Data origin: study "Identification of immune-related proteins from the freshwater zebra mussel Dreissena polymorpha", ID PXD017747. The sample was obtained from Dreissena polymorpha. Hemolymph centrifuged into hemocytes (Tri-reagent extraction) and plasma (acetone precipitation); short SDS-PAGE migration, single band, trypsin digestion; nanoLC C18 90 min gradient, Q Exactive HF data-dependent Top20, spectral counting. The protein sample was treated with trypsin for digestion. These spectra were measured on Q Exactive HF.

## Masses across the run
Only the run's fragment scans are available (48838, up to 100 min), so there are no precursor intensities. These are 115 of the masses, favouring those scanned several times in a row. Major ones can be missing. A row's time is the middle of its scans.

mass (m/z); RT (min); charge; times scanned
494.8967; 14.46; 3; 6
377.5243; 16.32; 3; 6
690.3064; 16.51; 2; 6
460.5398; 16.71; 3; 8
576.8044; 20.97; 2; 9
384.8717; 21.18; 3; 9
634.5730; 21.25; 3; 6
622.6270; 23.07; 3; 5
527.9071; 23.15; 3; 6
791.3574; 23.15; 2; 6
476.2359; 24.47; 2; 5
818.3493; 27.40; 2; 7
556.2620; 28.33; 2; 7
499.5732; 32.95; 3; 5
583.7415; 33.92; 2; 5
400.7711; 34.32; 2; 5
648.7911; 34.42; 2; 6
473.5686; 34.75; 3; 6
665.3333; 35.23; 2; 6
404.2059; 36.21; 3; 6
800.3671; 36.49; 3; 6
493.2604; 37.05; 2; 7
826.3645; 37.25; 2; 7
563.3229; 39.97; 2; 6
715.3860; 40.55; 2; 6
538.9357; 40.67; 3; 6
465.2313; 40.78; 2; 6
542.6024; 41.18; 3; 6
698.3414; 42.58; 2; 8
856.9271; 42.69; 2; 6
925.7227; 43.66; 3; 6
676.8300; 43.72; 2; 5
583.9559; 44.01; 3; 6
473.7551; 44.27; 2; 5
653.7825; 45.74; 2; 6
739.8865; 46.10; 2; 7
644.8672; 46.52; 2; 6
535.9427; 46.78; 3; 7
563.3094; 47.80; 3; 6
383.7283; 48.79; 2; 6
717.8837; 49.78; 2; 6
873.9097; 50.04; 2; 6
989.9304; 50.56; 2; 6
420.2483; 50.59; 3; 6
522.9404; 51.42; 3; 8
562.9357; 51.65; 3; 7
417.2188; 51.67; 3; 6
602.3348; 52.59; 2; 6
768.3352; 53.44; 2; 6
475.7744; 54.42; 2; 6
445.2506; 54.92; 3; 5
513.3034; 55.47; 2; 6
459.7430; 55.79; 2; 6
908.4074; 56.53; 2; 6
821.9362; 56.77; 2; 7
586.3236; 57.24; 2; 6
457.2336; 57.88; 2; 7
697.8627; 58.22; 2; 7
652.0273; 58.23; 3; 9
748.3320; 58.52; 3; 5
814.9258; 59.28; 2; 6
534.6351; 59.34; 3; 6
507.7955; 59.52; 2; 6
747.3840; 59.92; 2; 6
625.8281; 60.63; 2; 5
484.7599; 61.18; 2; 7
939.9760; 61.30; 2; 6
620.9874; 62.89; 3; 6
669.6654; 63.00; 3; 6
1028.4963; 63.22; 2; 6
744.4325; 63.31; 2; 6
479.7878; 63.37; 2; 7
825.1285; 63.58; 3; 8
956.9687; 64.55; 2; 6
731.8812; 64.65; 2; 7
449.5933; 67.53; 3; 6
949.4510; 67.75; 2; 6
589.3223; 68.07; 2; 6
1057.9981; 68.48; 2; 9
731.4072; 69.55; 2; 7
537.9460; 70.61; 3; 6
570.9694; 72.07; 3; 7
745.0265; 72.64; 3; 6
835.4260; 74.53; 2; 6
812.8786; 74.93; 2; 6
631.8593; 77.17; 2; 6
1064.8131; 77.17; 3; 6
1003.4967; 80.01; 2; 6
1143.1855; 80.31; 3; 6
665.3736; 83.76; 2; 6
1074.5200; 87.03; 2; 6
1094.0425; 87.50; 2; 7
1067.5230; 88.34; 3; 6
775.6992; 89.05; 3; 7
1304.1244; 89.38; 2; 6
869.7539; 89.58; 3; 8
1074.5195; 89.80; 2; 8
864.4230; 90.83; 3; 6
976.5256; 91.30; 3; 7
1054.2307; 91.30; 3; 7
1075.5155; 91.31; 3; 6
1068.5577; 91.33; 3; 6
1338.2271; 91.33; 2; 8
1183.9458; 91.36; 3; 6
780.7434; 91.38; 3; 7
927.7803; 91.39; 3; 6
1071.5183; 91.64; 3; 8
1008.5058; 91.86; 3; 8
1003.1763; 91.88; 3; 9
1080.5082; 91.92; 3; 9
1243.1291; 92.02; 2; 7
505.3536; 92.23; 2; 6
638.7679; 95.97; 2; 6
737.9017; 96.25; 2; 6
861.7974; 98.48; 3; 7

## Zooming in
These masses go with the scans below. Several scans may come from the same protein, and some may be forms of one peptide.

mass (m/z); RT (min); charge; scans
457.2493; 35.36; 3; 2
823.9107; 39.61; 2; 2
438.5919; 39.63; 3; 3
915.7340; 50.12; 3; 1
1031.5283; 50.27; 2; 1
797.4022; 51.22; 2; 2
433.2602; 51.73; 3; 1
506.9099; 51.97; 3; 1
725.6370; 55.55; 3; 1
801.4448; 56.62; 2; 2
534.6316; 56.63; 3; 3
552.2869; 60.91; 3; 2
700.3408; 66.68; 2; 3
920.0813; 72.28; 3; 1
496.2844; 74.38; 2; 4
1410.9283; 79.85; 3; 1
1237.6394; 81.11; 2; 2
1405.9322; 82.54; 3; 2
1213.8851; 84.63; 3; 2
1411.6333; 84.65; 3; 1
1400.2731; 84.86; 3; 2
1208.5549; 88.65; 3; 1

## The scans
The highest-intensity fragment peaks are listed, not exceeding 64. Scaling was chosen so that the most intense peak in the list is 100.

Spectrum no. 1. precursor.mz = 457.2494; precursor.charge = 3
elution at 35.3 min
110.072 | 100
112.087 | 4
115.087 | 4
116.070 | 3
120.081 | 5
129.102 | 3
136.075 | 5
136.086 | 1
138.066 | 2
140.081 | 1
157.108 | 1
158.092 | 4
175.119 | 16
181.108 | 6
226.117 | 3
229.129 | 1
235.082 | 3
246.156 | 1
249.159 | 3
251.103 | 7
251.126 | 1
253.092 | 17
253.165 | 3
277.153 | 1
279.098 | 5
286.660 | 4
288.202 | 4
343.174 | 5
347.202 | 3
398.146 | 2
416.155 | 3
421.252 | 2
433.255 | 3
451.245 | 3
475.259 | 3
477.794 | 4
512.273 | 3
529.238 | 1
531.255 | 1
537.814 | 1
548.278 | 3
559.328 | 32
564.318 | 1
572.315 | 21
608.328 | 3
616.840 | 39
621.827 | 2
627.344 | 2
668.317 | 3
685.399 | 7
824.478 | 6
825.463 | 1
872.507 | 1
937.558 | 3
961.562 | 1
Top hit: HDYIRLPQTAR, 0.99
Source protein: Reelin (DPMN_131701, A0A9D4FR46)
Annotated peaks: 110.07: H immonium; 112.09: R-NH3 immonium; 136.08: Y immonium; 157.11: y1-H2O+; 158.09: y1-NH3+; 175.12: y1+; 226.12: internal PQ; 229.13: y2-NH3+; 235.08: b2-H2O+; 246.16: y2+; 249.16: internal YI-CO; 251.10: internal DY-CO; 253.09: b2+; 277.15: internal YI; 279.10: internal DY; 286.66: y5++; 343.17: b5++; 347.20: y3+; 398.15: b3-H2O+; 416.16: b3+; 421.25: y7++; 433.26: internal YIR; 451.25: prec-H2O+++; 475.26: y4+; 477.79: y8++; 512.27: b8++; 529.24: b4+; 548.28: internal DYIR; 559.33: y9++; 572.32: y5+; 608.33: y10-NH3++; 616.84: y10++; 668.32: b5-NH3+; 685.40: y6+; 824.48: y7-NH3+; 937.56: y8-NH3+

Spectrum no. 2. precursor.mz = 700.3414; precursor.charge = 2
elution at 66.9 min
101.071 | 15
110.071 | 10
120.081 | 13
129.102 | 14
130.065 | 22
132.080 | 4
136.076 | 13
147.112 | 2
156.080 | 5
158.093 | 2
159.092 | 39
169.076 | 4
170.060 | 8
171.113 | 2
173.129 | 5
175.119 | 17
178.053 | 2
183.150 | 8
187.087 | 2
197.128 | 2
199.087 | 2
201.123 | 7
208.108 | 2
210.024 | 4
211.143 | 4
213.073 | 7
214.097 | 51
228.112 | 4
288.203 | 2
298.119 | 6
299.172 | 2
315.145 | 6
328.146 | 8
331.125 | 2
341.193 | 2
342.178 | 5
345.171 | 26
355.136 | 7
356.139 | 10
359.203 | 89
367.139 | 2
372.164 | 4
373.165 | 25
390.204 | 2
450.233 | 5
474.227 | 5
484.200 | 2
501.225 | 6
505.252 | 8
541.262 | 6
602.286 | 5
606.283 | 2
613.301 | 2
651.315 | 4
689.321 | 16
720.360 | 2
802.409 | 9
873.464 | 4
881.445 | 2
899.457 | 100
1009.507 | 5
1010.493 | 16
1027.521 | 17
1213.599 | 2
Top hit: WWQPLSQDPSR, 0.99
Source protein: Reelin (DPMN_131701, A0A9D4FR46)
Annotated peaks: 101.07: Q immonium; 158.09: y1-NH3+; 159.09: W immonium; 173.13: internal LS-CO; 175.12: y1+; 183.15: internal PL-CO; 201.12: internal LS; 211.14: internal PL; 315.15: internal WQ; 331.13: internal SQD; 341.19: y3-H2O+; 342.18: y3-NH3+; 359.20: y3+; 373.17: b2+; 450.23: y8++; 474.23: y4+; 484.20: b3-NH3+; 501.23: b3+; 505.25: y9-H2O++; 541.26: internal PLSQD; 602.29: y5+; 689.32: y6+; 802.41: y7+; 881.45: y8-H2O+; 899.46: y8+; 1009.51: y9-H2O+; 1010.49: y9-NH3+; 1027.52: y9+; 1213.60: y10+

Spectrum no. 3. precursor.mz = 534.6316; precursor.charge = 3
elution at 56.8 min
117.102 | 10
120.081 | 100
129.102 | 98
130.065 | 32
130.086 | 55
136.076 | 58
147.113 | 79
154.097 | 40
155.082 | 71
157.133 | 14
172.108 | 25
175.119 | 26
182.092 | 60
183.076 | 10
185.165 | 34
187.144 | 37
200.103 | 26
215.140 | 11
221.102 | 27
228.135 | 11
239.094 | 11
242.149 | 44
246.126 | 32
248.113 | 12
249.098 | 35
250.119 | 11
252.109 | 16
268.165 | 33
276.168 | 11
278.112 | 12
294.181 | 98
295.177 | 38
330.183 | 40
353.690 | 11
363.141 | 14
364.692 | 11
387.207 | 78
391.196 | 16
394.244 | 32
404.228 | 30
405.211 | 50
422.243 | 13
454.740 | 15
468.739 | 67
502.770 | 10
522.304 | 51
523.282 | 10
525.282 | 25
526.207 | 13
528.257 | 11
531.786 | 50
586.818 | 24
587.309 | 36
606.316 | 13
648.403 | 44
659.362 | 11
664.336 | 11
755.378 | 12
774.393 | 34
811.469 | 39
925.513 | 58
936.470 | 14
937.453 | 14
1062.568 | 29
Top hit: QAIVQHNYILQFK, 0.99
Source protein: Reelin (DPMN_131701, A0A9D4FR46)
Annotated peaks: 120.08: F immonium; 129.10: y1-H2O+; 130.09: y1-NH3+; 136.08: Y immonium; 147.11: y1+; 172.11: a2+; 182.09: b2-H2O+; 183.08: b2-NH3+; 200.10: b2+; 228.14: internal VQ; 242.15: internal LQ; 250.12: internal NY-CO; 252.11: internal HN; 268.17: y4++; 276.17: y2-H2O+; 278.11: internal NY; 294.18: y2+; 295.18: b3-H2O+; 330.18: b6-H2O++; 387.21: b7-H2O++; 391.20: internal NYI; 394.24: b4-H2O+; 404.23: y3-H2O+; 405.21: y3-NH3+; 422.24: y3+; 468.74: b8-H2O++; 522.30: b5-H2O+; 523.28: b5-NH3+; 525.28: b9-H2O++; 528.26: internal HNYI; 531.79: y8++; 587.31: y9-NH3++; 648.40: y5+; 659.36: b6-H2O+; 774.39: b7-NH3+; 811.47: y6+; 925.51: y7+; 936.47: b8-H2O+; 937.45: b8-NH3+; 1062.57: y8+

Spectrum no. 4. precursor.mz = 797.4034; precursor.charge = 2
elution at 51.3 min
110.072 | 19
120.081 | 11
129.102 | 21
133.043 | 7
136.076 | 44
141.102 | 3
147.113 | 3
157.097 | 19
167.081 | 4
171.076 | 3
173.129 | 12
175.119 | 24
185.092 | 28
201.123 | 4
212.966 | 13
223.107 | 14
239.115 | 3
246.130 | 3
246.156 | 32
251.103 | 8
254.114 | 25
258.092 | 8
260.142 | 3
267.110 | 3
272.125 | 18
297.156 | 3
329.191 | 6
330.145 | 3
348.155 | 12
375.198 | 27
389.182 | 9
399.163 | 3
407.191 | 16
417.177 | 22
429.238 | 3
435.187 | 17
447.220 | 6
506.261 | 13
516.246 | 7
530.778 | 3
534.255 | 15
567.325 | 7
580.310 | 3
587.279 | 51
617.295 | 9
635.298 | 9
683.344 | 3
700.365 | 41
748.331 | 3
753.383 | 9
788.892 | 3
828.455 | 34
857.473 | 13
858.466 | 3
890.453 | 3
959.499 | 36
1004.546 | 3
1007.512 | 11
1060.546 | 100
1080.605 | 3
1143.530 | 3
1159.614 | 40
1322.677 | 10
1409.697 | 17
Top hit: SPSYVTMKLPDEAR, 0.99
Source protein: Reelin (DPMN_131701, A0A9D4FR46)
Annotated peaks: 136.08: Y immonium; 157.10: a2+; 167.08: b2-H2O+; 173.13: internal VT-CO; 175.12: y1+; 185.09: b2+; 201.12: internal VT; 223.11: internal SY-CO; 246.16: y2+; 251.10: internal SY; 254.11: b3-H2O+; 260.14: internal MK; 272.13: b3+; 330.15: internal PSY-H2O; 348.16: internal PSY; 375.20: y3+; 407.19: a4+; 417.18: b4-H2O+; 435.19: b4+; 447.22: internal PSYV; 506.26: a5+; 516.25: b5-H2O+; 530.78: y9++; 534.26: b5+; 580.31: y10++; 587.28: y5+; 617.30: b6-H2O+; 635.30: b6+; 700.37: y6+; 748.33: b7-H2O+; 788.89: prec-NH3++; 828.46: y7+; 959.50: y8+; 1007.51: b9+; 1060.55: y9+; 1159.61: y10+; 1322.68: y11+; 1409.70: y12+

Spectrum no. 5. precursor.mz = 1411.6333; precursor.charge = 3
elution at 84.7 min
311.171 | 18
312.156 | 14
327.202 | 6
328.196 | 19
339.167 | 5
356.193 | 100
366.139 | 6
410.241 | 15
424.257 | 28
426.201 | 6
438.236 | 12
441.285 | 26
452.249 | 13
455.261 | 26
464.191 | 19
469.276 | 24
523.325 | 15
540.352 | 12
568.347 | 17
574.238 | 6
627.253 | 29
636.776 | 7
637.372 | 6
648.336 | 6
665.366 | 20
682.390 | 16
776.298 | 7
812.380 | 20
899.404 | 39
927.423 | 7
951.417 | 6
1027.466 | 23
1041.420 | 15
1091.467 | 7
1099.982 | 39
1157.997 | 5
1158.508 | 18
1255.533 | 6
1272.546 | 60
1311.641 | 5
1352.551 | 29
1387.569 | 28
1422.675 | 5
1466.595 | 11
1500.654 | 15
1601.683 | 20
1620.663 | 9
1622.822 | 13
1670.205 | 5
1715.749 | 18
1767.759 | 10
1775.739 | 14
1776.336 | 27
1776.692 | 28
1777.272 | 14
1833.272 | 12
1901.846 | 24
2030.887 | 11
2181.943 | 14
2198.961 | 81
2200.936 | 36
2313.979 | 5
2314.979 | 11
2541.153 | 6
Top hit: IGGQIVNPDVMMSDFSGGIDPAEWNTLDNMQSGKYC[Carbamidomethyl]ER selected as M+1, 0.95
Source protein: Reelin (DPMN_131701, A0A9D4FR46)
Annotated peaks: 311.17: internal VNP; 312.16: internal PDV; 327.20: internal IVN; 328.20: a4+; 339.17: b4-NH3+; 356.19: b4+; 424.26: internal IVNP; 426.20: internal VNPD; 441.29: a5+; 452.25: b5-NH3+; 455.26: internal QIVN; 464.19: y3+; 469.28: b5+; 540.35: a6+; 568.35: b6+; 574.24: internal PDVMM; 627.25: y4+; 636.78: y10++; 665.37: b7-NH3+; 682.39: b7+; 812.38: y6+; 899.40: y7+; 951.42: y15++; 1027.47: y8+; 1091.47: y18-NH3++; 1099.98: y18++; 1158.51: y9+; 1255.53: y10-NH3+; 1272.55: y10+; 1387.57: y11+; 1500.65: y12+; 1601.68: y13+; 1715.75: y14+; 1775.74: y31++; 1901.85: y15+; 2030.89: y16+; 2181.94: y18-NH3+; 2198.96: y18+; 2313.98: y19+; 2314.98: y19+ 13C

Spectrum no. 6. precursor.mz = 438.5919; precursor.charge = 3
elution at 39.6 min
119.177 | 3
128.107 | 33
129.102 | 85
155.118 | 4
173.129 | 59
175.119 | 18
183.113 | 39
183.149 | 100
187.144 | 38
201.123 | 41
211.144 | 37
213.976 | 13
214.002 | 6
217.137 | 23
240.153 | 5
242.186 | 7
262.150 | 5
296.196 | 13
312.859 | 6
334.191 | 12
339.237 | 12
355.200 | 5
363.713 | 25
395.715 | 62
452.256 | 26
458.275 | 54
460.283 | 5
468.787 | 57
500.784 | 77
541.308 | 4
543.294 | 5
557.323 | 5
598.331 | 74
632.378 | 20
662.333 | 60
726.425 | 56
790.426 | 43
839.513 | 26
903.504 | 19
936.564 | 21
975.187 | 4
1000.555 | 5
Top hit: VTIPLKGM[Oxidation]PVSR, 0.99
Source protein: Reelin (DPMN_131701, A0A9D4FR46)
Annotated peaks: 173.13: a2+; 175.12: y1+; 183.11: b2-H2O+; 183.15: internal IP-CO; 201.12: b2+; 211.14: internal IP; 242.19: internal LK; 262.15: y2+; 296.20: b3-H2O+; 334.19: y9+++; 339.24: internal PLK; 363.71: y7-CH4SO++; 395.72: y7++; 452.26: y8++; 458.28: y4+; 468.79: y9-CH4SO++; 500.78: y9++; 541.31: y5-CH4SO+; 543.29: internal PLKGM[Oxidation]; 557.32: y10++; 598.33: y6-CH4SO+; 662.33: y6+; 726.43: y7-CH4SO+; 790.43: y7+; 839.51: y8-CH4SO+; 903.50: y8+; 936.56: y9-CH4SO+; 1000.56: y9+

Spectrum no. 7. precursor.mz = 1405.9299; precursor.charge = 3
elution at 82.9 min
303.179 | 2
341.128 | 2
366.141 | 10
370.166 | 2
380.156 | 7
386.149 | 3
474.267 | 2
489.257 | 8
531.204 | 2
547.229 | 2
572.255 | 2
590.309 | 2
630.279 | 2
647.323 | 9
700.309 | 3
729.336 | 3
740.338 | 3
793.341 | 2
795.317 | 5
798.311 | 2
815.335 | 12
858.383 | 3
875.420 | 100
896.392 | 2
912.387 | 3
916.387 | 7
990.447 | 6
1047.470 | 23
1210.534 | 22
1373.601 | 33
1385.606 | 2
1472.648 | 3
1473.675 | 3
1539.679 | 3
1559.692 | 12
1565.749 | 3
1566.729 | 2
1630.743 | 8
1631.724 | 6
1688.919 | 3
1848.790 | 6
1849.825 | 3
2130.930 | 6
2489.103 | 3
Top hit: GM[Oxidation]SWAYVTPQC[Carbamidomethyl]LSNDPTC[Carbamidomethyl]PGGASMASVYYGDPMGTWQR selected as M+1, 0.45 or GM[Oxidation]SWAYVTPQC[Carbamidomethyl]LSN[Deamidated]DPTC[Carbamidomethyl]PGGASMASVYYGDPMGTWQR, 0.30 or GM[Oxidation]SWAYVTPQ[Deamidated]C[Carbamidomethyl]LSNDPTC[Carbamidomethyl]PGGASMASVYYGDPMGTWQR, 0.05 or GMSW[Oxidation]AYVTPQC[Carbamidomethyl]LSNDPTC[Carbamidomethyl]PGGASMASVYYGDPMGTWQR selected as M+1, 0.05
Source protein: Reelin (DPMN_131701, A0A9D4FR46)
Annotated peaks (top candidate): 303.18: y2+; 386.15: internal PQC[Carbamidomethyl]; 489.26: y3+; 531.20: b5-H2O+; 590.31: y4+; 647.32: y5+; 700.31: internal PQC[Carbamidomethyl]LSN; 793.34: b7-H2O+; 858.38: y7-NH3+; 875.42: y7+; 912.39: b8+; 916.39: y16-NH3++; 990.45: y8+; 1047.47: y9+; 1210.53: y10+; 1373.60: y11+; 1472.65: y12+; 1559.69: y13+; 1630.74: y14+; 1848.79: y16+; 2130.93: y20+; 2489.10: y23+

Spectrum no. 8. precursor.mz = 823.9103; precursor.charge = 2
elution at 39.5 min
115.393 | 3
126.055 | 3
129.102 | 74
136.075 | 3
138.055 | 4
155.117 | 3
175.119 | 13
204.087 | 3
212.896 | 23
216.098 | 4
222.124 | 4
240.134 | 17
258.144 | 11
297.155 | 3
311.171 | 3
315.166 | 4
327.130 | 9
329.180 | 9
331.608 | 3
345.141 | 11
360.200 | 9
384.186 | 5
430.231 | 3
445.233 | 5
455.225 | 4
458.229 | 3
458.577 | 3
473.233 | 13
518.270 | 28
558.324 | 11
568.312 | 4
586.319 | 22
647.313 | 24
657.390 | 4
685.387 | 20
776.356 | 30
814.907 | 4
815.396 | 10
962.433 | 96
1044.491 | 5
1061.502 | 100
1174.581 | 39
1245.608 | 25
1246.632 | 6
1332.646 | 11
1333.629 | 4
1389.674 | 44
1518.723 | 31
Top hit: KEGSAIVWEEGTGQR, 0.99
Source protein: Reelin (DPMN_131701, A0A9D4FR46)
Annotated peaks: 175.12: y1+; 216.10: internal GSA; 240.13: b2-H2O+; 258.14: b2+; 297.16: b3-H2O+; 315.17: b3+; 329.18: internal GSAI; 345.14: internal EGSA; 360.20: y3+; 384.19: b4-H2O+; 455.23: b5-H2O+; 473.23: b5+; 518.27: y5+; 558.32: a6+; 568.31: b6-H2O+; 586.32: b6+; 647.31: y6+; 657.39: a7+; 685.39: b7+; 776.36: y7+; 814.91: prec-H2O++; 815.40: prec-NH3++; 962.43: y8+; 1044.49: y9-NH3+; 1061.50: y9+; 1174.58: y10+; 1245.61: y11+; 1332.65: y12+; 1389.67: y13+; 1518.72: y14+

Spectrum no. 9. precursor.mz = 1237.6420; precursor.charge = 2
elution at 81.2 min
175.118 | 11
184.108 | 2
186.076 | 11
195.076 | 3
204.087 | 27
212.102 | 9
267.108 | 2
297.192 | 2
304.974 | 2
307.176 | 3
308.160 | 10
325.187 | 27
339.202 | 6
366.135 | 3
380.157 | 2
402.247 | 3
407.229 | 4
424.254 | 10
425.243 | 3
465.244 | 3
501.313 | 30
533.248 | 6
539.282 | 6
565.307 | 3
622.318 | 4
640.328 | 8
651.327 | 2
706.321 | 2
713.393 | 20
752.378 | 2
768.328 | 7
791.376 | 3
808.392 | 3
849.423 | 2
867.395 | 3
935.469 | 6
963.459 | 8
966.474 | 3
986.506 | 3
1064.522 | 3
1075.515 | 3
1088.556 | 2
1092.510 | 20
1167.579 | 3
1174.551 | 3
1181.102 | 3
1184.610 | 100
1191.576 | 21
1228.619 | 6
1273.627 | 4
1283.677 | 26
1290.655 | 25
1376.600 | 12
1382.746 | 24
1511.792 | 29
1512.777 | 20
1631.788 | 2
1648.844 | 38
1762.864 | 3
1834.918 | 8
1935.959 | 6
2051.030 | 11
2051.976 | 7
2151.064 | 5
Top hit: NPLVDTWHEVVPTC[Carbamidomethyl]LPDVNLR, 0.90
Source protein: Reelin (DPMN_131701, A0A9D4FR46)
Annotated peaks: 175.12: y1+; 184.11: a2+; 195.08: b2-NH3+; 212.10: b2+; 267.11: internal HE; 297.19: a3+; 307.18: b3-H2O+; 308.16: b3-NH3+; 325.19: b3+; 402.25: y3+; 407.23: b4-NH3+; 424.25: b4+; 465.24: internal HEVV; 501.31: y4+; 539.28: b5+; 622.32: b6-H2O+; 640.33: b6+; 713.39: y6+; 808.39: b7-H2O+; 935.47: a8+; 963.46: b8+; 986.51: y8+; 1092.51: b9+; 1167.58: y10-NH3+; 1174.55: b10-NH3+; 1184.61: y10+; 1191.58: b10+; 1228.62: prec-H2O++; 1273.63: b11-NH3+; 1283.68: y11+; 1290.66: b11+; 1382.75: y12+; 1511.79: y13+; 1648.84: y14+; 1834.92: y15+; 1935.96: y16+

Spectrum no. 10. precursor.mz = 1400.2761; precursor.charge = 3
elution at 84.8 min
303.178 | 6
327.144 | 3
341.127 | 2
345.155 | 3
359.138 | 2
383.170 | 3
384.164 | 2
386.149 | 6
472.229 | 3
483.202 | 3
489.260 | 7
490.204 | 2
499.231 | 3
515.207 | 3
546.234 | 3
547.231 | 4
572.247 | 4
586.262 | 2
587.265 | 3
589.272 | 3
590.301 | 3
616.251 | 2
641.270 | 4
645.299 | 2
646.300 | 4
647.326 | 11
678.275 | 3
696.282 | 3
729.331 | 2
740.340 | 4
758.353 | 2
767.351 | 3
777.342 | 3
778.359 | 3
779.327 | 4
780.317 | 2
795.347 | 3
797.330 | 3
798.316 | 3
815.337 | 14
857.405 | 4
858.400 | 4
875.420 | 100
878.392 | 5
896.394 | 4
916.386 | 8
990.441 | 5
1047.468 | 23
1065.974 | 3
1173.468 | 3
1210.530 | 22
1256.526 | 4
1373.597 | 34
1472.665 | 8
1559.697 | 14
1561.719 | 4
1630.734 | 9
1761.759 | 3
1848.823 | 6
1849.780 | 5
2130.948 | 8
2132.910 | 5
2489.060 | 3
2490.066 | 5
Top hit: GMSWAYVTPQC[Carbamidomethyl]LSNDPTC[Carbamidomethyl]PGGASMASVYYGDPMGTWQR, 0.90
Source protein: Reelin (DPMN_131701, A0A9D4FR46)
Annotated peaks: 303.18: y2+; 327.14: internal SWA-H2O; 341.13: internal PTC[Carbamidomethyl]-H2O; 345.16: internal SWA; 359.14: internal PTC[Carbamidomethyl]; 386.15: internal PQC[Carbamidomethyl]; 472.23: y3-NH3+; 489.26: y3+; 499.23: internal PQC[Carbamidomethyl]L; 515.21: b5-H2O+; 586.26: internal PQC[Carbamidomethyl]LS; 590.30: y4+; 647.33: y5+; 678.28: b6-H2O+; 696.28: b6+; 767.35: a7+; 777.34: b7-H2O+; 778.36: y6+; 795.35: b7+; 857.41: y7-H2O+; 858.40: y7-NH3+; 875.42: y7+; 878.39: b8-H2O+; 896.39: b8+; 916.39: y16-NH3++; 990.44: y8+; 1047.47: y9+; 1065.97: y20++; 1210.53: y10+; 1373.60: y11+; 1472.67: y12+; 1559.70: y13+; 1630.73: y14+; 1761.76: y15+; 1848.82: y16+; 2130.95: y20+; 2489.06: y23+; 2490.07: y23+ 13C

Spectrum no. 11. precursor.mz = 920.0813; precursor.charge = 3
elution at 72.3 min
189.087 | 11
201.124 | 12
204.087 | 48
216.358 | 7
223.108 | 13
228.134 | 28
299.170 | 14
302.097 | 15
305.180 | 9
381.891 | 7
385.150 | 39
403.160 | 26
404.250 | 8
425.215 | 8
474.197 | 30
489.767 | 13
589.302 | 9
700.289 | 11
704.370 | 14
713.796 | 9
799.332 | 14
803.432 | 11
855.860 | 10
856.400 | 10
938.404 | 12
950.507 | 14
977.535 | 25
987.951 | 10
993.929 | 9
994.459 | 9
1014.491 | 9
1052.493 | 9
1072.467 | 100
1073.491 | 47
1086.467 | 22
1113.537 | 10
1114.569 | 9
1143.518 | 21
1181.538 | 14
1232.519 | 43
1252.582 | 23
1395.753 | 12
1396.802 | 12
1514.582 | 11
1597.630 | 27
Top hit: DTWALANLYIGNH[Carbamidomethyl]C[Carbamidomethyl]PQFC[Carbamidomethyl]NGHGR, 0.40
Source protein: Reelin (DPMN_131701, A0A9D4FR46), if the peptide is right
Annotated peaks: 189.09: a2+; 228.13: internal NL; 299.17: internal LAN; 385.15: b3-H2O+; 403.16: b3+; 474.20: b4+; 700.29: y6+; 713.80: y11++; 799.33: y13++; 855.86: y14++; 993.93: y16++; 1072.47: y9+; 1086.47: y18++; 1232.52: y10+; 1597.63: y13+

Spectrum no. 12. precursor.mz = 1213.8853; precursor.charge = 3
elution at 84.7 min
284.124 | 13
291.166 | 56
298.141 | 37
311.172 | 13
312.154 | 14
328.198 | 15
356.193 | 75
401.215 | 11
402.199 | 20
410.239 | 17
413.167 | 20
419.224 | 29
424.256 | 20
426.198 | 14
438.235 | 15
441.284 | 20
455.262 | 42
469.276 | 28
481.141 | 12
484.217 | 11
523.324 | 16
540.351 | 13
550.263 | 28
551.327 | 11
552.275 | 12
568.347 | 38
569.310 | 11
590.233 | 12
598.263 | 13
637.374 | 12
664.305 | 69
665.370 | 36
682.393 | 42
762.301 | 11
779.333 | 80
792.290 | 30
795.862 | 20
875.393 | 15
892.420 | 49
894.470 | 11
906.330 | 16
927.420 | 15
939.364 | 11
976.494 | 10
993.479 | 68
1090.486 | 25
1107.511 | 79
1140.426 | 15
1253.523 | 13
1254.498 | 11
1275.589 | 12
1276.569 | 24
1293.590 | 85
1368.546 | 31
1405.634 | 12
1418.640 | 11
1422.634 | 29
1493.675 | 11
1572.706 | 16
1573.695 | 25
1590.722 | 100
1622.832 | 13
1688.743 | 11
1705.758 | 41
Top hit: IGGQIVNPDVM[Oxidation]MSDFSGGIDPAEWNTLDNMQSGK, 0.55 or IGGQIVNPDVMM[Oxidation]SDFSGGIDPAEWNTLDNMQSGK, 0.40
The doubt is over which residue is modified.
Source protein: Reelin (DPMN_131701, A0A9D4FR46)
Annotated peaks (top candidate): 284.12: internal DPA; 291.17: y3+; 298.14: internal PAE; 311.17: internal VNP; 312.15: internal PDV; 328.20: a4+; 356.19: b4+; 401.22: y4-H2O+; 402.20: y4-NH3+; 413.17: internal DPAE; 419.22: y4+; 424.26: internal IVNP; 426.20: internal VNPD; 441.28: a5+; 455.26: internal QIVN; 469.28: b5+; 481.14: internal M[Oxidation]MSD; 484.22: internal PAEW; 540.35: a6+; 550.26: y5+; 568.35: b6+; 590.23: internal PDVM[Oxidation]M; 598.26: internal PAEWN; 664.31: y6+; 665.37: b7-NH3+; 682.39: b7+; 762.30: y7-NH3+; 779.33: y7+; 795.86: y14++; 875.39: y8-NH3+; 892.42: y8+; 894.47: b9+; 993.48: y9+; 1090.49: y10-NH3+; 1107.51: y10+; 1275.59: y11-H2O+; 1276.57: y11-NH3+; 1293.59: y11+; 1422.63: y12+; 1493.68: y13+; 1572.71: y14-H2O+; 1573.70: y14-NH3+; 1590.72: y14+; 1688.74: y15-NH3+; 1705.76: y15+

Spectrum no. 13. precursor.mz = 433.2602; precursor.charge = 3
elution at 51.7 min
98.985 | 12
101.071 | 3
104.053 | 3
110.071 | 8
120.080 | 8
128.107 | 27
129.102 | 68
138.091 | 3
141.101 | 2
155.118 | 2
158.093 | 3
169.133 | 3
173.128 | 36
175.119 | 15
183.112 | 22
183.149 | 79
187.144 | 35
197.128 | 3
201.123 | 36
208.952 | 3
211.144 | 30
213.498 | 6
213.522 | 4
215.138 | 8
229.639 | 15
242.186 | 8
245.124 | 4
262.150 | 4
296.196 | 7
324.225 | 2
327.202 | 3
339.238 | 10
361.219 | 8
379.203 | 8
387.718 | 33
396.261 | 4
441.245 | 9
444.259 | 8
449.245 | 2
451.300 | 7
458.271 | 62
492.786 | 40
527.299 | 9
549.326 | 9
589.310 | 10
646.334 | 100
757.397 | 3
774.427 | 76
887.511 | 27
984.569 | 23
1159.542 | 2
Relative to scan 6, this peptide measures about 16.00 Da lighter. Shared peaks include scan 6's b2+, y1+, y2+ and y4+. Moved by the same mass, divided by the ion's charge: scan 6's y6+ to 646.33, y7+ to 774.43, y7++ to 387.72, y8+ to 887.51, y8++ to 444.26.
Top hit: VTIPLKGMPVSR, 0.99
Source protein: Reelin (DPMN_131701, A0A9D4FR46)
Annotated peaks: 104.05: M immonium; 158.09: y1-NH3+; 169.13: internal PV-CO; 173.13: a2+; 175.12: y1+; 183.11: b2-H2O+; 183.15: internal IP-CO; 187.14: internal TI-CO; 197.13: internal PV; 201.12: b2+; 211.14: internal IP; 215.14: internal TI; 229.64: y4++; 242.19: internal LK; 245.12: y2-NH3+; 262.15: y2+; 296.20: b3-H2O+; 324.23: internal IPL; 339.24: internal PLK; 361.22: y3+; 379.20: y7-NH3++; 387.72: y7++; 396.26: internal PLKG; 441.25: y4-NH3+; 444.26: y8++; 458.27: y4+; 492.79: y9++; 527.30: internal PLKGM; 549.33: y10++; 589.31: y5+; 646.33: y6+; 757.40: y7-NH3+; 774.43: y7+; 887.51: y8+; 984.57: y9+

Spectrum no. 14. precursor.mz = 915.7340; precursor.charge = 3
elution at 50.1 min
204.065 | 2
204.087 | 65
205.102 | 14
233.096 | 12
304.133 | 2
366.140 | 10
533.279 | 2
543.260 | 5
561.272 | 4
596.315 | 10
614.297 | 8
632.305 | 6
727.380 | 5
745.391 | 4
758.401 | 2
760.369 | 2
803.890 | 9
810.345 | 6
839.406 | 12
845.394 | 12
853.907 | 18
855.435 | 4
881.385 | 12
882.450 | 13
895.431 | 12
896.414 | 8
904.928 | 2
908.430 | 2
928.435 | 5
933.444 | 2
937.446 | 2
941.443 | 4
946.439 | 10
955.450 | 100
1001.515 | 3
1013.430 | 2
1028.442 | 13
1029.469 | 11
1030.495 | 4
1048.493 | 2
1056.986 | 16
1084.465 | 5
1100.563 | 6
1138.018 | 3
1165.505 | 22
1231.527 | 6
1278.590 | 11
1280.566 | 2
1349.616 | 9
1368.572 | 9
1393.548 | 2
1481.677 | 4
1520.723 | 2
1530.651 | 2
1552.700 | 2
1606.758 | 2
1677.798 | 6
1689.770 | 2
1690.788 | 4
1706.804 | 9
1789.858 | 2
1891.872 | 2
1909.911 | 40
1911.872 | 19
Top hit: TMASGLALHFAGNC[Carbamidomethyl]TR plus an N-glycan near 1038 Da; its composition is open, 0.90
Source protein: Reelin (DPMN_131701, A0A9D4FR46)
Annotated peaks: 204.09: HexNAc oxonium; 205.10: a2+; 233.10: b2+; 304.13: b3+; 366.14: HexHexNAc oxonium; 533.28: a6+; 543.26: b6-H2O+; 561.27: b6+; 614.30: b7-H2O+; 632.31: b7+; 727.38: b8-H2O+; 745.39: b8+; 853.91: Y0++; 882.45: b9+; 955.45: Y1++; 1056.99: Y2++; 1100.56: b11+; 1138.02: Y3++; 1706.80: Y0+

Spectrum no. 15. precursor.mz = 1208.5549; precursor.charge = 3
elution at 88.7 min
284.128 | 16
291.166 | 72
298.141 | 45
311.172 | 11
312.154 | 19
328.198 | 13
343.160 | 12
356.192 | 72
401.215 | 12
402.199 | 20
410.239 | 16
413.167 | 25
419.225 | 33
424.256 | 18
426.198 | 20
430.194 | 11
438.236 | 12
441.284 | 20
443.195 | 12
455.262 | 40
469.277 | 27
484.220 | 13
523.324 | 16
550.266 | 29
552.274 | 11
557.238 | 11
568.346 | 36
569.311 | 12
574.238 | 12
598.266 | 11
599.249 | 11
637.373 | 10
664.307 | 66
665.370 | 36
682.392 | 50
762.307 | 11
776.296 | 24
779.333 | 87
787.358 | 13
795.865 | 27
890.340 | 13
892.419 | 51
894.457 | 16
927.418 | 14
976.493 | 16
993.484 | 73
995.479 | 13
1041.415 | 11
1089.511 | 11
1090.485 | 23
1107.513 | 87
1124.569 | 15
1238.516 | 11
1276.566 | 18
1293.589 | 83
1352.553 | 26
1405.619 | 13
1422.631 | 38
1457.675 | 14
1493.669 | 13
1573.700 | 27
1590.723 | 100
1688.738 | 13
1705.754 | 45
Top hit: IGGQIVNPDVMMSDFSGGIDPAEWNTLDNMQSGK, 0.99
Source protein: Reelin (DPMN_131701, A0A9D4FR46)
Annotated peaks: 291.17: y3+; 298.14: internal PAE; 311.17: internal VNP; 312.15: internal PDV; 328.20: a4+; 343.16: internal LDN; 356.19: b4+; 401.22: y4-H2O+; 402.20: y4-NH3+; 413.17: internal DPAE; 419.23: y4+; 424.26: internal IVNP; 426.20: internal VNPD; 441.28: a5+; 443.20: internal PDVM; 455.26: internal QIVN; 469.28: b5+; 484.22: internal PAEW; 550.27: y5+; 568.35: b6+; 574.24: internal PDVMM; 598.27: internal PAEWN; 664.31: y6+; 682.39: b7+; 762.31: y7-NH3+; 779.33: y7+; 787.36: y14-NH3++; 795.87: y14++; 892.42: y8+; 1090.49: y10-NH3+; 1107.51: y10+; 1124.57: b11+; 1276.57: y11-NH3+; 1293.59: y11+; 1422.63: y12+; 1457.68: b14+; 1493.67: y13+; 1573.70: y14-NH3+; 1590.72: y14+; 1705.75: y15+

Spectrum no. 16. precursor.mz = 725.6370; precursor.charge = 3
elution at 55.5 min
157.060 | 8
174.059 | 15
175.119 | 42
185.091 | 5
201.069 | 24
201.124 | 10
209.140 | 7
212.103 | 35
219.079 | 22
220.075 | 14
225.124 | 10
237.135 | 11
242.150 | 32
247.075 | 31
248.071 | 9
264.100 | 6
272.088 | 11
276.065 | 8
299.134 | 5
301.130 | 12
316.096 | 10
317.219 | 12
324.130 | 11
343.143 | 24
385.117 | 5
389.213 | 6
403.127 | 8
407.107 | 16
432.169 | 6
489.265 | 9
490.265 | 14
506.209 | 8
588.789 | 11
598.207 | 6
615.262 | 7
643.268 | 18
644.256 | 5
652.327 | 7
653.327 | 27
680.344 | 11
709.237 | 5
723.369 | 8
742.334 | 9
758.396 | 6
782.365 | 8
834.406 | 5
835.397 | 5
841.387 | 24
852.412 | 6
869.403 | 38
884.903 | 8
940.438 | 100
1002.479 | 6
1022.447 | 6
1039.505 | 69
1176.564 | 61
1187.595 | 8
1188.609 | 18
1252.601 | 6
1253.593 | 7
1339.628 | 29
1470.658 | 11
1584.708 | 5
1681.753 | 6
Top hit: MDC[Carbamidomethyl]SPNMYHVASEYTVDR, 0.99
Source protein: Reelin (DPMN_131701, A0A9D4FR46)
Annotated peaks: 175.12: y1+; 185.09: internal SP; 201.12: internal TV; 209.14: internal HV-CO; 212.10: internal PN; 219.08: a2+; 220.08: internal C[Carbamidomethyl]S-CO; 237.14: internal HV; 247.08: b2+; 248.07: internal C[Carbamidomethyl]S; 276.07: internal DC[Carbamidomethyl]; 299.13: internal SPN; 301.13: internal YH; 343.14: internal PNM; 389.21: y3+; 407.11: b3+; 432.17: internal MYH; 490.27: y4+; 506.21: internal PNMY; 588.79: y10++; 643.27: internal PNMYH; 653.33: y5+; 742.33: internal PNMYHV; 782.37: y6+; 841.39: y14++; 869.40: y7+; 884.90: y15++; 940.44: y8+; 1022.45: y17++; 1039.51: y9+; 1176.56: y10+; 1339.63: y11+; 1470.66: y12+; 1584.71: y13+; 1681.75: y14+
Probably co-isolated: IQVGTVHADPGM[Oxidation]VQAYGDGLK, charge 3, m/z 724.70; its peaks: 242.15: b2+; 317.22: y3+; 489.27: y5+; 652.33: y6+; 723.37: y7+

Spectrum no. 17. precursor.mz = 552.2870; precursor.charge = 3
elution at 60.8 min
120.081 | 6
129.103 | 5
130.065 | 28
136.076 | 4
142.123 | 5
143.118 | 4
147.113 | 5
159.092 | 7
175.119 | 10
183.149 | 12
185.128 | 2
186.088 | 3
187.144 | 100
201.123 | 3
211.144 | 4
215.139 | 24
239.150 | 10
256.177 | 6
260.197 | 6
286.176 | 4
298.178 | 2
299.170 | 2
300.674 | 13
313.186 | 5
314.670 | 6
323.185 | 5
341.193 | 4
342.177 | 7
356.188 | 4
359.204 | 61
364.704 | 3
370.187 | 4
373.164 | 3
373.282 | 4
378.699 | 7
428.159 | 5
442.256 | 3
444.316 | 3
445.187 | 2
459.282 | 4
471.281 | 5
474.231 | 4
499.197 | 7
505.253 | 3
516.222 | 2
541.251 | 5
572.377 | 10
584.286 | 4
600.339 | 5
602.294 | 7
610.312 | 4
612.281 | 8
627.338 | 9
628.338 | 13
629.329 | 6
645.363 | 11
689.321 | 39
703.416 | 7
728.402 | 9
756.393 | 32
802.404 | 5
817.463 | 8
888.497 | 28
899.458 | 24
Against scan 2, the neutral mass is about 255.17 Da heavier. The peaks in common include scan 2's y1+, y3+, y4+, y5+, y6+, y7+ and y8+. Moved by the same mass: that scan's b2+ to 628.34 (b4+ here), b3+ to 756.39 (b5+ here).
Top hit: VRWWQPLSQDPSR, 0.99
Source protein: Reelin (DPMN_131701, A0A9D4FR46)
Annotated peaks: 159.09: W immonium; 175.12: y1+; 239.15: b2-NH3+; 256.18: b2+; 298.18: internal PLS; 314.67: b4++; 341.19: y3-H2O+; 342.18: y3-NH3+; 359.20: y3+; 370.19: b5-NH3++; 378.70: b5++; 442.26: b3+; 474.23: y4+; 505.25: y9-H2O++; 600.34: a4+; 602.29: y5+; 628.34: b4+; 689.32: y6+; 728.40: a5+; 756.39: b5+; 802.40: y7+; 899.46: y8+
Probably co-isolated: TIANMGAALIK, charge 2, m/z 551.82; its peaks: 147.11: y1+; 215.14: b2+; 260.20: y2+; 286.18: b3+; 373.28: y3+; 444.32: y4+; 572.38: y6+; 703.42: y7+; 817.46: y8+; 888.50: y9+

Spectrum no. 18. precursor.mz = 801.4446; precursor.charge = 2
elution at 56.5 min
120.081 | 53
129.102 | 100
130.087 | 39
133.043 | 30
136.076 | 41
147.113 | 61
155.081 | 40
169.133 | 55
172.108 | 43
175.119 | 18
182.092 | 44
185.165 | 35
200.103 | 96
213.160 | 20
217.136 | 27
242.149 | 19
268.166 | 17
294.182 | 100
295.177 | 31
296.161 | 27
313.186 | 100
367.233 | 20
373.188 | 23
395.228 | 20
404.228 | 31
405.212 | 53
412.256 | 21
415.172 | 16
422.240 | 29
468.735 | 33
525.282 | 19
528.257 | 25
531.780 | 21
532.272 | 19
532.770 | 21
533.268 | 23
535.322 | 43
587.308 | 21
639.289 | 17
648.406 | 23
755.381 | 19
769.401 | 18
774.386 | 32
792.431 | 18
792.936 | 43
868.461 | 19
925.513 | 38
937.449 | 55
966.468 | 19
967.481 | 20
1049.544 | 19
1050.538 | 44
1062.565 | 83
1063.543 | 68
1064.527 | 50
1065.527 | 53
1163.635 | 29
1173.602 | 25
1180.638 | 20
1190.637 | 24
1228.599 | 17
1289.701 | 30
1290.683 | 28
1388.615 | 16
Same neutral mass as scan 3, at another charge and at about the same time. Recurring here: that scan's b2+, y1+, y2+, y3+, y5+, y7+ and y8+.
Top hit: QAIVQHNYILQFK, 0.99
Source protein: Reelin (DPMN_131701, A0A9D4FR46)
Annotated peaks: 120.08: F immonium; 129.10: y1-H2O+; 130.09: y1-NH3+; 136.08: Y immonium; 147.11: y1+; 172.11: a2+; 182.09: b2-H2O+; 185.17: internal IV-CO; 200.10: b2+; 213.16: internal IV; 242.15: internal LQ; 294.18: y2+; 295.18: b3-H2O+; 296.16: b3-NH3+; 313.19: b3+; 395.23: b4-NH3+; 404.23: y3-H2O+; 405.21: y3-NH3+; 412.26: b4+; 415.17: internal HNY; 422.24: y3+; 468.74: b8-H2O++; 525.28: b9-H2O++; 528.26: internal HNYI; 535.32: y4+; 587.31: y9-NH3++; 648.41: y5+; 774.39: b7-NH3+; 792.43: prec-H2O++; 792.94: prec-NH3++; 925.51: y7+; 937.45: b8-NH3+; 1049.54: b9-H2O+; 1050.54: b9-NH3+; 1062.57: y8+; 1163.64: b10-NH3+; 1173.60: y9-NH3+; 1180.64: b10+; 1190.64: y9+; 1289.70: y10+; 1290.68: b11-H2O+

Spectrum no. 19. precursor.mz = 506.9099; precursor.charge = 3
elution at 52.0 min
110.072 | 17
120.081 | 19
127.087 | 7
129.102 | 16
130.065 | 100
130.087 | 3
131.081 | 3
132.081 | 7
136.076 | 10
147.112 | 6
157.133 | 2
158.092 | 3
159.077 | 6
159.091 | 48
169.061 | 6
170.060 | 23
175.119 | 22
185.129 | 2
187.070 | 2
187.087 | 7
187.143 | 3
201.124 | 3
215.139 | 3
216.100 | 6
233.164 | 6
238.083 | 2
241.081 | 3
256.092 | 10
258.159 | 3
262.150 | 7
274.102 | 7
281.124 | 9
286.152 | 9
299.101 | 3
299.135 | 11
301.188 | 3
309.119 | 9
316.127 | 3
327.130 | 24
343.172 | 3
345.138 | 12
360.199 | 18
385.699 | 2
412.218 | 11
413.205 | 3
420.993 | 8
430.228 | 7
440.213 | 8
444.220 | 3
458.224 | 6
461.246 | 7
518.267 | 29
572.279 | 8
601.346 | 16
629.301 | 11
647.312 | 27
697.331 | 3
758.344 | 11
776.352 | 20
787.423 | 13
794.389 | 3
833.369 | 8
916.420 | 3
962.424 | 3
Against scan 8, this peptide measures about 128.10 Da lighter. Shared peaks include that scan's y1+, y3+, y5+, y6+, y7+ and y8+. Moved by the same mass: scan 8's b3+ to 187.07 (b2+ here), b5+ to 345.14 (b4+ here), b6+ to 458.22 (b5+ here).
Top hit: EGSAIVWEEGTGQR, 0.99
Source protein: Reelin (DPMN_131701, A0A9D4FR46)
Annotated peaks: 157.13: internal AI-CO; 158.09: y1-NH3+; 159.08: a2+; 159.09: W immonium; 169.06: b2-H2O+; 175.12: y1+; 185.13: internal AI; 187.07: b2+; 256.09: b3-H2O+; 274.10: b3+; 286.15: y2-NH3+; 316.13: internal WE; 327.13: b4-H2O+; 343.17: y3-NH3+; 345.14: b4+; 360.20: y3+; 430.23: a5+; 440.21: b5-H2O+; 444.22: y4-NH3+; 458.22: b5+; 461.25: y4+; 518.27: y5+; 629.30: y6-H2O+; 647.31: y6+; 758.34: y7-H2O+; 776.35: y7+; 962.42: y8+

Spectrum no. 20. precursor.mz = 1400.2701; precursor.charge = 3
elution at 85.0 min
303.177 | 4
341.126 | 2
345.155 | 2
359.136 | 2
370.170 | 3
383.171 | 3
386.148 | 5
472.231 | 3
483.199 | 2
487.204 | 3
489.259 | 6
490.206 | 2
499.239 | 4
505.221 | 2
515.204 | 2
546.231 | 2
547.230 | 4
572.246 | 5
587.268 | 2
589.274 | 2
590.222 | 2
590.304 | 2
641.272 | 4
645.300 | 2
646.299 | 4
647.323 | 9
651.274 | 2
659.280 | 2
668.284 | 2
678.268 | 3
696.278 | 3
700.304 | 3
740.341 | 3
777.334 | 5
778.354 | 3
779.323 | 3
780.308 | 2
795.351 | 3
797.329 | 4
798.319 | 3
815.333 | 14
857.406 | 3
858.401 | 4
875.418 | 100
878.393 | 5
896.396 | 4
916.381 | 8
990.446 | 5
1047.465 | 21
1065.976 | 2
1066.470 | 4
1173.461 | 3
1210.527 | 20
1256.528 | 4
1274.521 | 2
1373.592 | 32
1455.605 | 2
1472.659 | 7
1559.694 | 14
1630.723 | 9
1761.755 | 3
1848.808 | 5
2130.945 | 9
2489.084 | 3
The same precursor as scan 10 and at about the same time. Shared peaks include that scan's y12+, y13+, y14+, y15+, y16+, y20+, y20++ and y23+.
Top hit: GMSWAYVTPQC[Carbamidomethyl]LSNDPTC[Carbamidomethyl]PGGASMASVYYGDPMGTWQR, 0.99
Source protein: Reelin (DPMN_131701, A0A9D4FR46)
Annotated peaks: 303.18: y2+; 341.13: internal PTC[Carbamidomethyl]-H2O; 345.16: internal SWA; 359.14: internal PTC[Carbamidomethyl]; 370.17: internal PGGAS; 386.15: internal PQC[Carbamidomethyl]; 472.23: y3-NH3+; 489.26: y3+; 515.20: b5-H2O+; 590.30: y4+; 647.32: y5+; 668.28: a6+; 678.27: b6-H2O+; 696.28: b6+; 700.30: internal PQC[Carbamidomethyl]LSN; 777.33: b7-H2O+; 778.35: y6+; 795.35: b7+; 857.41: y7-H2O+; 858.40: y7-NH3+; 875.42: y7+; 878.39: b8-H2O+; 896.40: b8+; 916.38: y16-NH3++; 990.45: y8+; 1047.47: y9+; 1065.98: y20++; 1066.47: y20++ 13C; 1210.53: y10+; 1373.59: y11+; 1472.66: y12+; 1559.69: y13+; 1630.72: y14+; 1761.76: y15+; 1848.81: y16+; 2130.95: y20+; 2489.08: y23+

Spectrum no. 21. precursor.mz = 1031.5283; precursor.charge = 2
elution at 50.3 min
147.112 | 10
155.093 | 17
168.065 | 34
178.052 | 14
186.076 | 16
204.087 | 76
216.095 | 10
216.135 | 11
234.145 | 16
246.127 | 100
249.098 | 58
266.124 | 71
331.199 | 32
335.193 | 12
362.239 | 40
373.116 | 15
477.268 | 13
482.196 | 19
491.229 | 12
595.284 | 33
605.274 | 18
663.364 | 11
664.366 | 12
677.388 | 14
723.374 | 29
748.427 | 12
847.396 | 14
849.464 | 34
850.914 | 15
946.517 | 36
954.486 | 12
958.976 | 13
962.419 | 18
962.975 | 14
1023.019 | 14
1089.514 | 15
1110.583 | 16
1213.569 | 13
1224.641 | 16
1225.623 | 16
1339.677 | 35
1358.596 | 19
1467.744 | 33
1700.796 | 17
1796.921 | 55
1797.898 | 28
Top hit: HQSELKDIFDTASIDKSK, 0.99
Source protein: Reelin (DPMN_131701, A0A9D4FR46)
Annotated peaks: 147.11: y1+; 216.10: internal QS; 216.14: y2-H2O+; 234.15: y2+; 249.10: b2-NH3+; 266.12: b2+; 362.24: y3+; 477.27: y4+; 482.20: b4+; 595.28: b5+; 677.39: y6+; 723.37: b6+; 748.43: y7+; 849.46: y8+; 850.91: b15++; 954.49: y17-NH3++; 1023.02: prec-NH3++; 1213.57: b10+; 1224.64: y11+; 1339.68: y12+; 1467.74: y13+; 1700.80: b15+; 1796.92: y16+

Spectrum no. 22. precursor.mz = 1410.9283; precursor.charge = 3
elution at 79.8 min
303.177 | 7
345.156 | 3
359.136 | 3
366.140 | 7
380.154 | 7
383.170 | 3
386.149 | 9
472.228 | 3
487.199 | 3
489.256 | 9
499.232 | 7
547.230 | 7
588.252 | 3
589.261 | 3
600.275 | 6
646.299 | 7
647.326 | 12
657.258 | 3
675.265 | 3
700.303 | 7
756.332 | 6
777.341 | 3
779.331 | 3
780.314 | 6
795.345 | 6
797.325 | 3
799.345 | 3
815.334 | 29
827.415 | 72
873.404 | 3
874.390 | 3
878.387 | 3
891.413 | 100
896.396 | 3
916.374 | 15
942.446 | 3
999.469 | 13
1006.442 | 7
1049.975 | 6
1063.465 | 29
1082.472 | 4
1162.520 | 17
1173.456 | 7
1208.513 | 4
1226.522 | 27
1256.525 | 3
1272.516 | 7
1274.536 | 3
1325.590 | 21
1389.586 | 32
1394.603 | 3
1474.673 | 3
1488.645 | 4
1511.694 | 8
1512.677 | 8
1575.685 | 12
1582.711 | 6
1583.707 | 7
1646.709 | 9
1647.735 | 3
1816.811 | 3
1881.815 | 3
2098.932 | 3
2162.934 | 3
Relative to scan 10, the neutral mass is about 31.96 Da heavier. Recurring here: scan 10's b7+, b8+, y2+, y3+ and y5+. Moved by the same mass: that scan's y20+ to 2162.93.
Top hit: GMSWAYVTPQC[Carbamidomethyl]LSNDPTC[Carbamidomethyl]PGGASM[Oxidation]ASVYYGDPM[Oxidation]GTWQR, 0.90
Source protein: Reelin (DPMN_131701, A0A9D4FR46)
Annotated peaks: 303.18: y2+; 345.16: internal SWA; 359.14: internal PTC[Carbamidomethyl]; 386.15: internal PQC[Carbamidomethyl]; 472.23: y3-NH3+; 487.20: internal TPQC[Carbamidomethyl]; 489.26: y3+; 499.23: internal PQC[Carbamidomethyl]L; 647.33: y5+; 700.30: internal PQC[Carbamidomethyl]LSN; 777.34: b7-H2O+; 795.35: b7+; 827.42: y7-CH4SO+; 873.40: y7-H2O+; 874.39: y7-NH3+; 878.39: b8-H2O+; 891.41: y7+; 896.40: b8+; 942.45: y8-CH4SO+; 999.47: y9-CH4SO+; 1006.44: y8+; 1063.47: y9+; 1162.52: y10-CH4SO+; 1208.51: y10-H2O+; 1226.52: y10+; 1325.59: y11-CH4SO+; 1389.59: y11+; 1394.60: b12+; 1488.65: y12+; 1511.69: y13-CH4SO+; 1575.69: y13+; 1646.71: y14+; 2098.93: y20-CH4SO+; 2162.93: y20+

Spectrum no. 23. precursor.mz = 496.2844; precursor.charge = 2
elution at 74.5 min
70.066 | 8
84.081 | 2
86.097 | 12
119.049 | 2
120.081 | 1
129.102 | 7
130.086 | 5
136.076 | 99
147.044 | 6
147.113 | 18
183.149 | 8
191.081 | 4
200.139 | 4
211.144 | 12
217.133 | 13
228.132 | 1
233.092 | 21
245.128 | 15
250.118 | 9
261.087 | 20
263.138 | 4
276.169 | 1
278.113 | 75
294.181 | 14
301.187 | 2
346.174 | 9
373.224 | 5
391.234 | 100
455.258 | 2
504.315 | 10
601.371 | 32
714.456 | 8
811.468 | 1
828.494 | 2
Top hit: YNIPLPFK, 0.99
Source protein: Reelin (DPMN_131701, A0A9D4FR46)
Annotated peaks: 70.07: P immonium; 84.08: K-NH3 immonium; 86.10: L/I immonium; 120.08: F immonium; 129.10: y1-H2O+; 130.09: y1-NH3+; 136.08: Y immonium; 147.11: y1+; 183.15: internal IP-CO; 200.14: internal NI-CO; 211.14: internal IP; 217.13: internal PF-CO; 228.13: internal NI; 245.13: internal PF; 250.12: a2+; 261.09: b2-NH3+; 276.17: y2-H2O+; 278.11: b2+; 294.18: y2+; 301.19: y5++; 373.22: y3-H2O+; 391.23: y3+; 504.32: y4+; 601.37: y5+; 714.46: y6+; 811.47: y7-NH3+; 828.49: y7+

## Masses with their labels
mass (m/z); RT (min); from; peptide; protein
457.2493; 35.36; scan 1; HDYIRLPQTAR; Reelin (A0A9D4FR46)
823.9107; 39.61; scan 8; KEGSAIVWEEGTGQR; Reelin (A0A9D4FR46)
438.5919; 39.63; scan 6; VTIPLKGM[Oxidation]PVSR; Reelin (A0A9D4FR46)
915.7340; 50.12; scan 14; TMASGLALHFAGNC[Carbamidomethyl]TR carrying about 1038 Da of N-glycan of unsettled composition; Reelin (A0A9D4FR46)
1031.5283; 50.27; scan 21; HQSELKDIFDTASIDKSK; Reelin (A0A9D4FR46)
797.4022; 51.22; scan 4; SPSYVTMKLPDEAR; Reelin (A0A9D4FR46)
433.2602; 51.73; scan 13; VTIPLKGMPVSR; Reelin (A0A9D4FR46)
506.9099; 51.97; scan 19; EGSAIVWEEGTGQR; Reelin (A0A9D4FR46)
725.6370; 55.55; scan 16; MDC[Carbamidomethyl]SPNMYHVASEYTVDR; Reelin (A0A9D4FR46)
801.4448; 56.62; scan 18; QAIVQHNYILQFK; Reelin (A0A9D4FR46)
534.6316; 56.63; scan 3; QAIVQHNYILQFK; Reelin (A0A9D4FR46)
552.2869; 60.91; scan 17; VRWWQPLSQDPSR; Reelin (A0A9D4FR46)
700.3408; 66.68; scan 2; WWQPLSQDPSR; Reelin (A0A9D4FR46)
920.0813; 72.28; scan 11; DTWALANLYIGNH[Carbamidomethyl]C[Carbamidomethyl]PQFC[Carbamidomethyl]NGHGR (only a guess); Reelin (A0A9D4FR46), if the peptide is right
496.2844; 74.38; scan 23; YNIPLPFK; Reelin (A0A9D4FR46)
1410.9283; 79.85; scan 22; GMSWAYVTPQC[Carbamidomethyl]LSNDPTC[Carbamidomethyl]PGGASM[Oxidation]ASVYYGDPM[Oxidation]GTWQR; Reelin (A0A9D4FR46)
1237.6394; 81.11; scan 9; NPLVDTWHEVVPTC[Carbamidomethyl]LPDVNLR; Reelin (A0A9D4FR46)
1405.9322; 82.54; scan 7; GM[Oxidation]SWAYVTPQC[Carbamidomethyl]LSNDPTC[Carbamidomethyl]PGGASMASVYYGDPMGTWQR selected as M+1 (modification uncertain); Reelin (A0A9D4FR46)
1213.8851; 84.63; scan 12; IGGQIVNPDVM[Oxidation]MSDFSGGIDPAEWNTLDNMQSGK (site uncertain); Reelin (A0A9D4FR46)
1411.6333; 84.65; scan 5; IGGQIVNPDVMMSDFSGGIDPAEWNTLDNMQSGKYC[Carbamidomethyl]ER selected as M+1; Reelin (A0A9D4FR46)
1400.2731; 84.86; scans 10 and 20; GMSWAYVTPQC[Carbamidomethyl]LSNDPTC[Carbamidomethyl]PGGASMASVYYGDPMGTWQR; Reelin (A0A9D4FR46)
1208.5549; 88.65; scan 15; IGGQIVNPDVMMSDFSGGIDPAEWNTLDNMQSGK; Reelin (A0A9D4FR46)

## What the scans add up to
- Scans 1, 2, 3, 4, 5, 6, 7, 8, 9, 10, 12, 13, 14, 15, 16, 17, 18, 19, 20, 21, 22 and 23: 16 peptides of Reelin (DPMN_131701, A0A9D4FR46). These scans cover residues 1266-1273, 1368-1383, 1441-1454, 1482-1519, 1576-1625, 1725-1742, 1840-1850, 1856-1868, 1920-1934, 1940-1952 and 1977-2015 of its 2271 residues. Scan 11 may belong here too.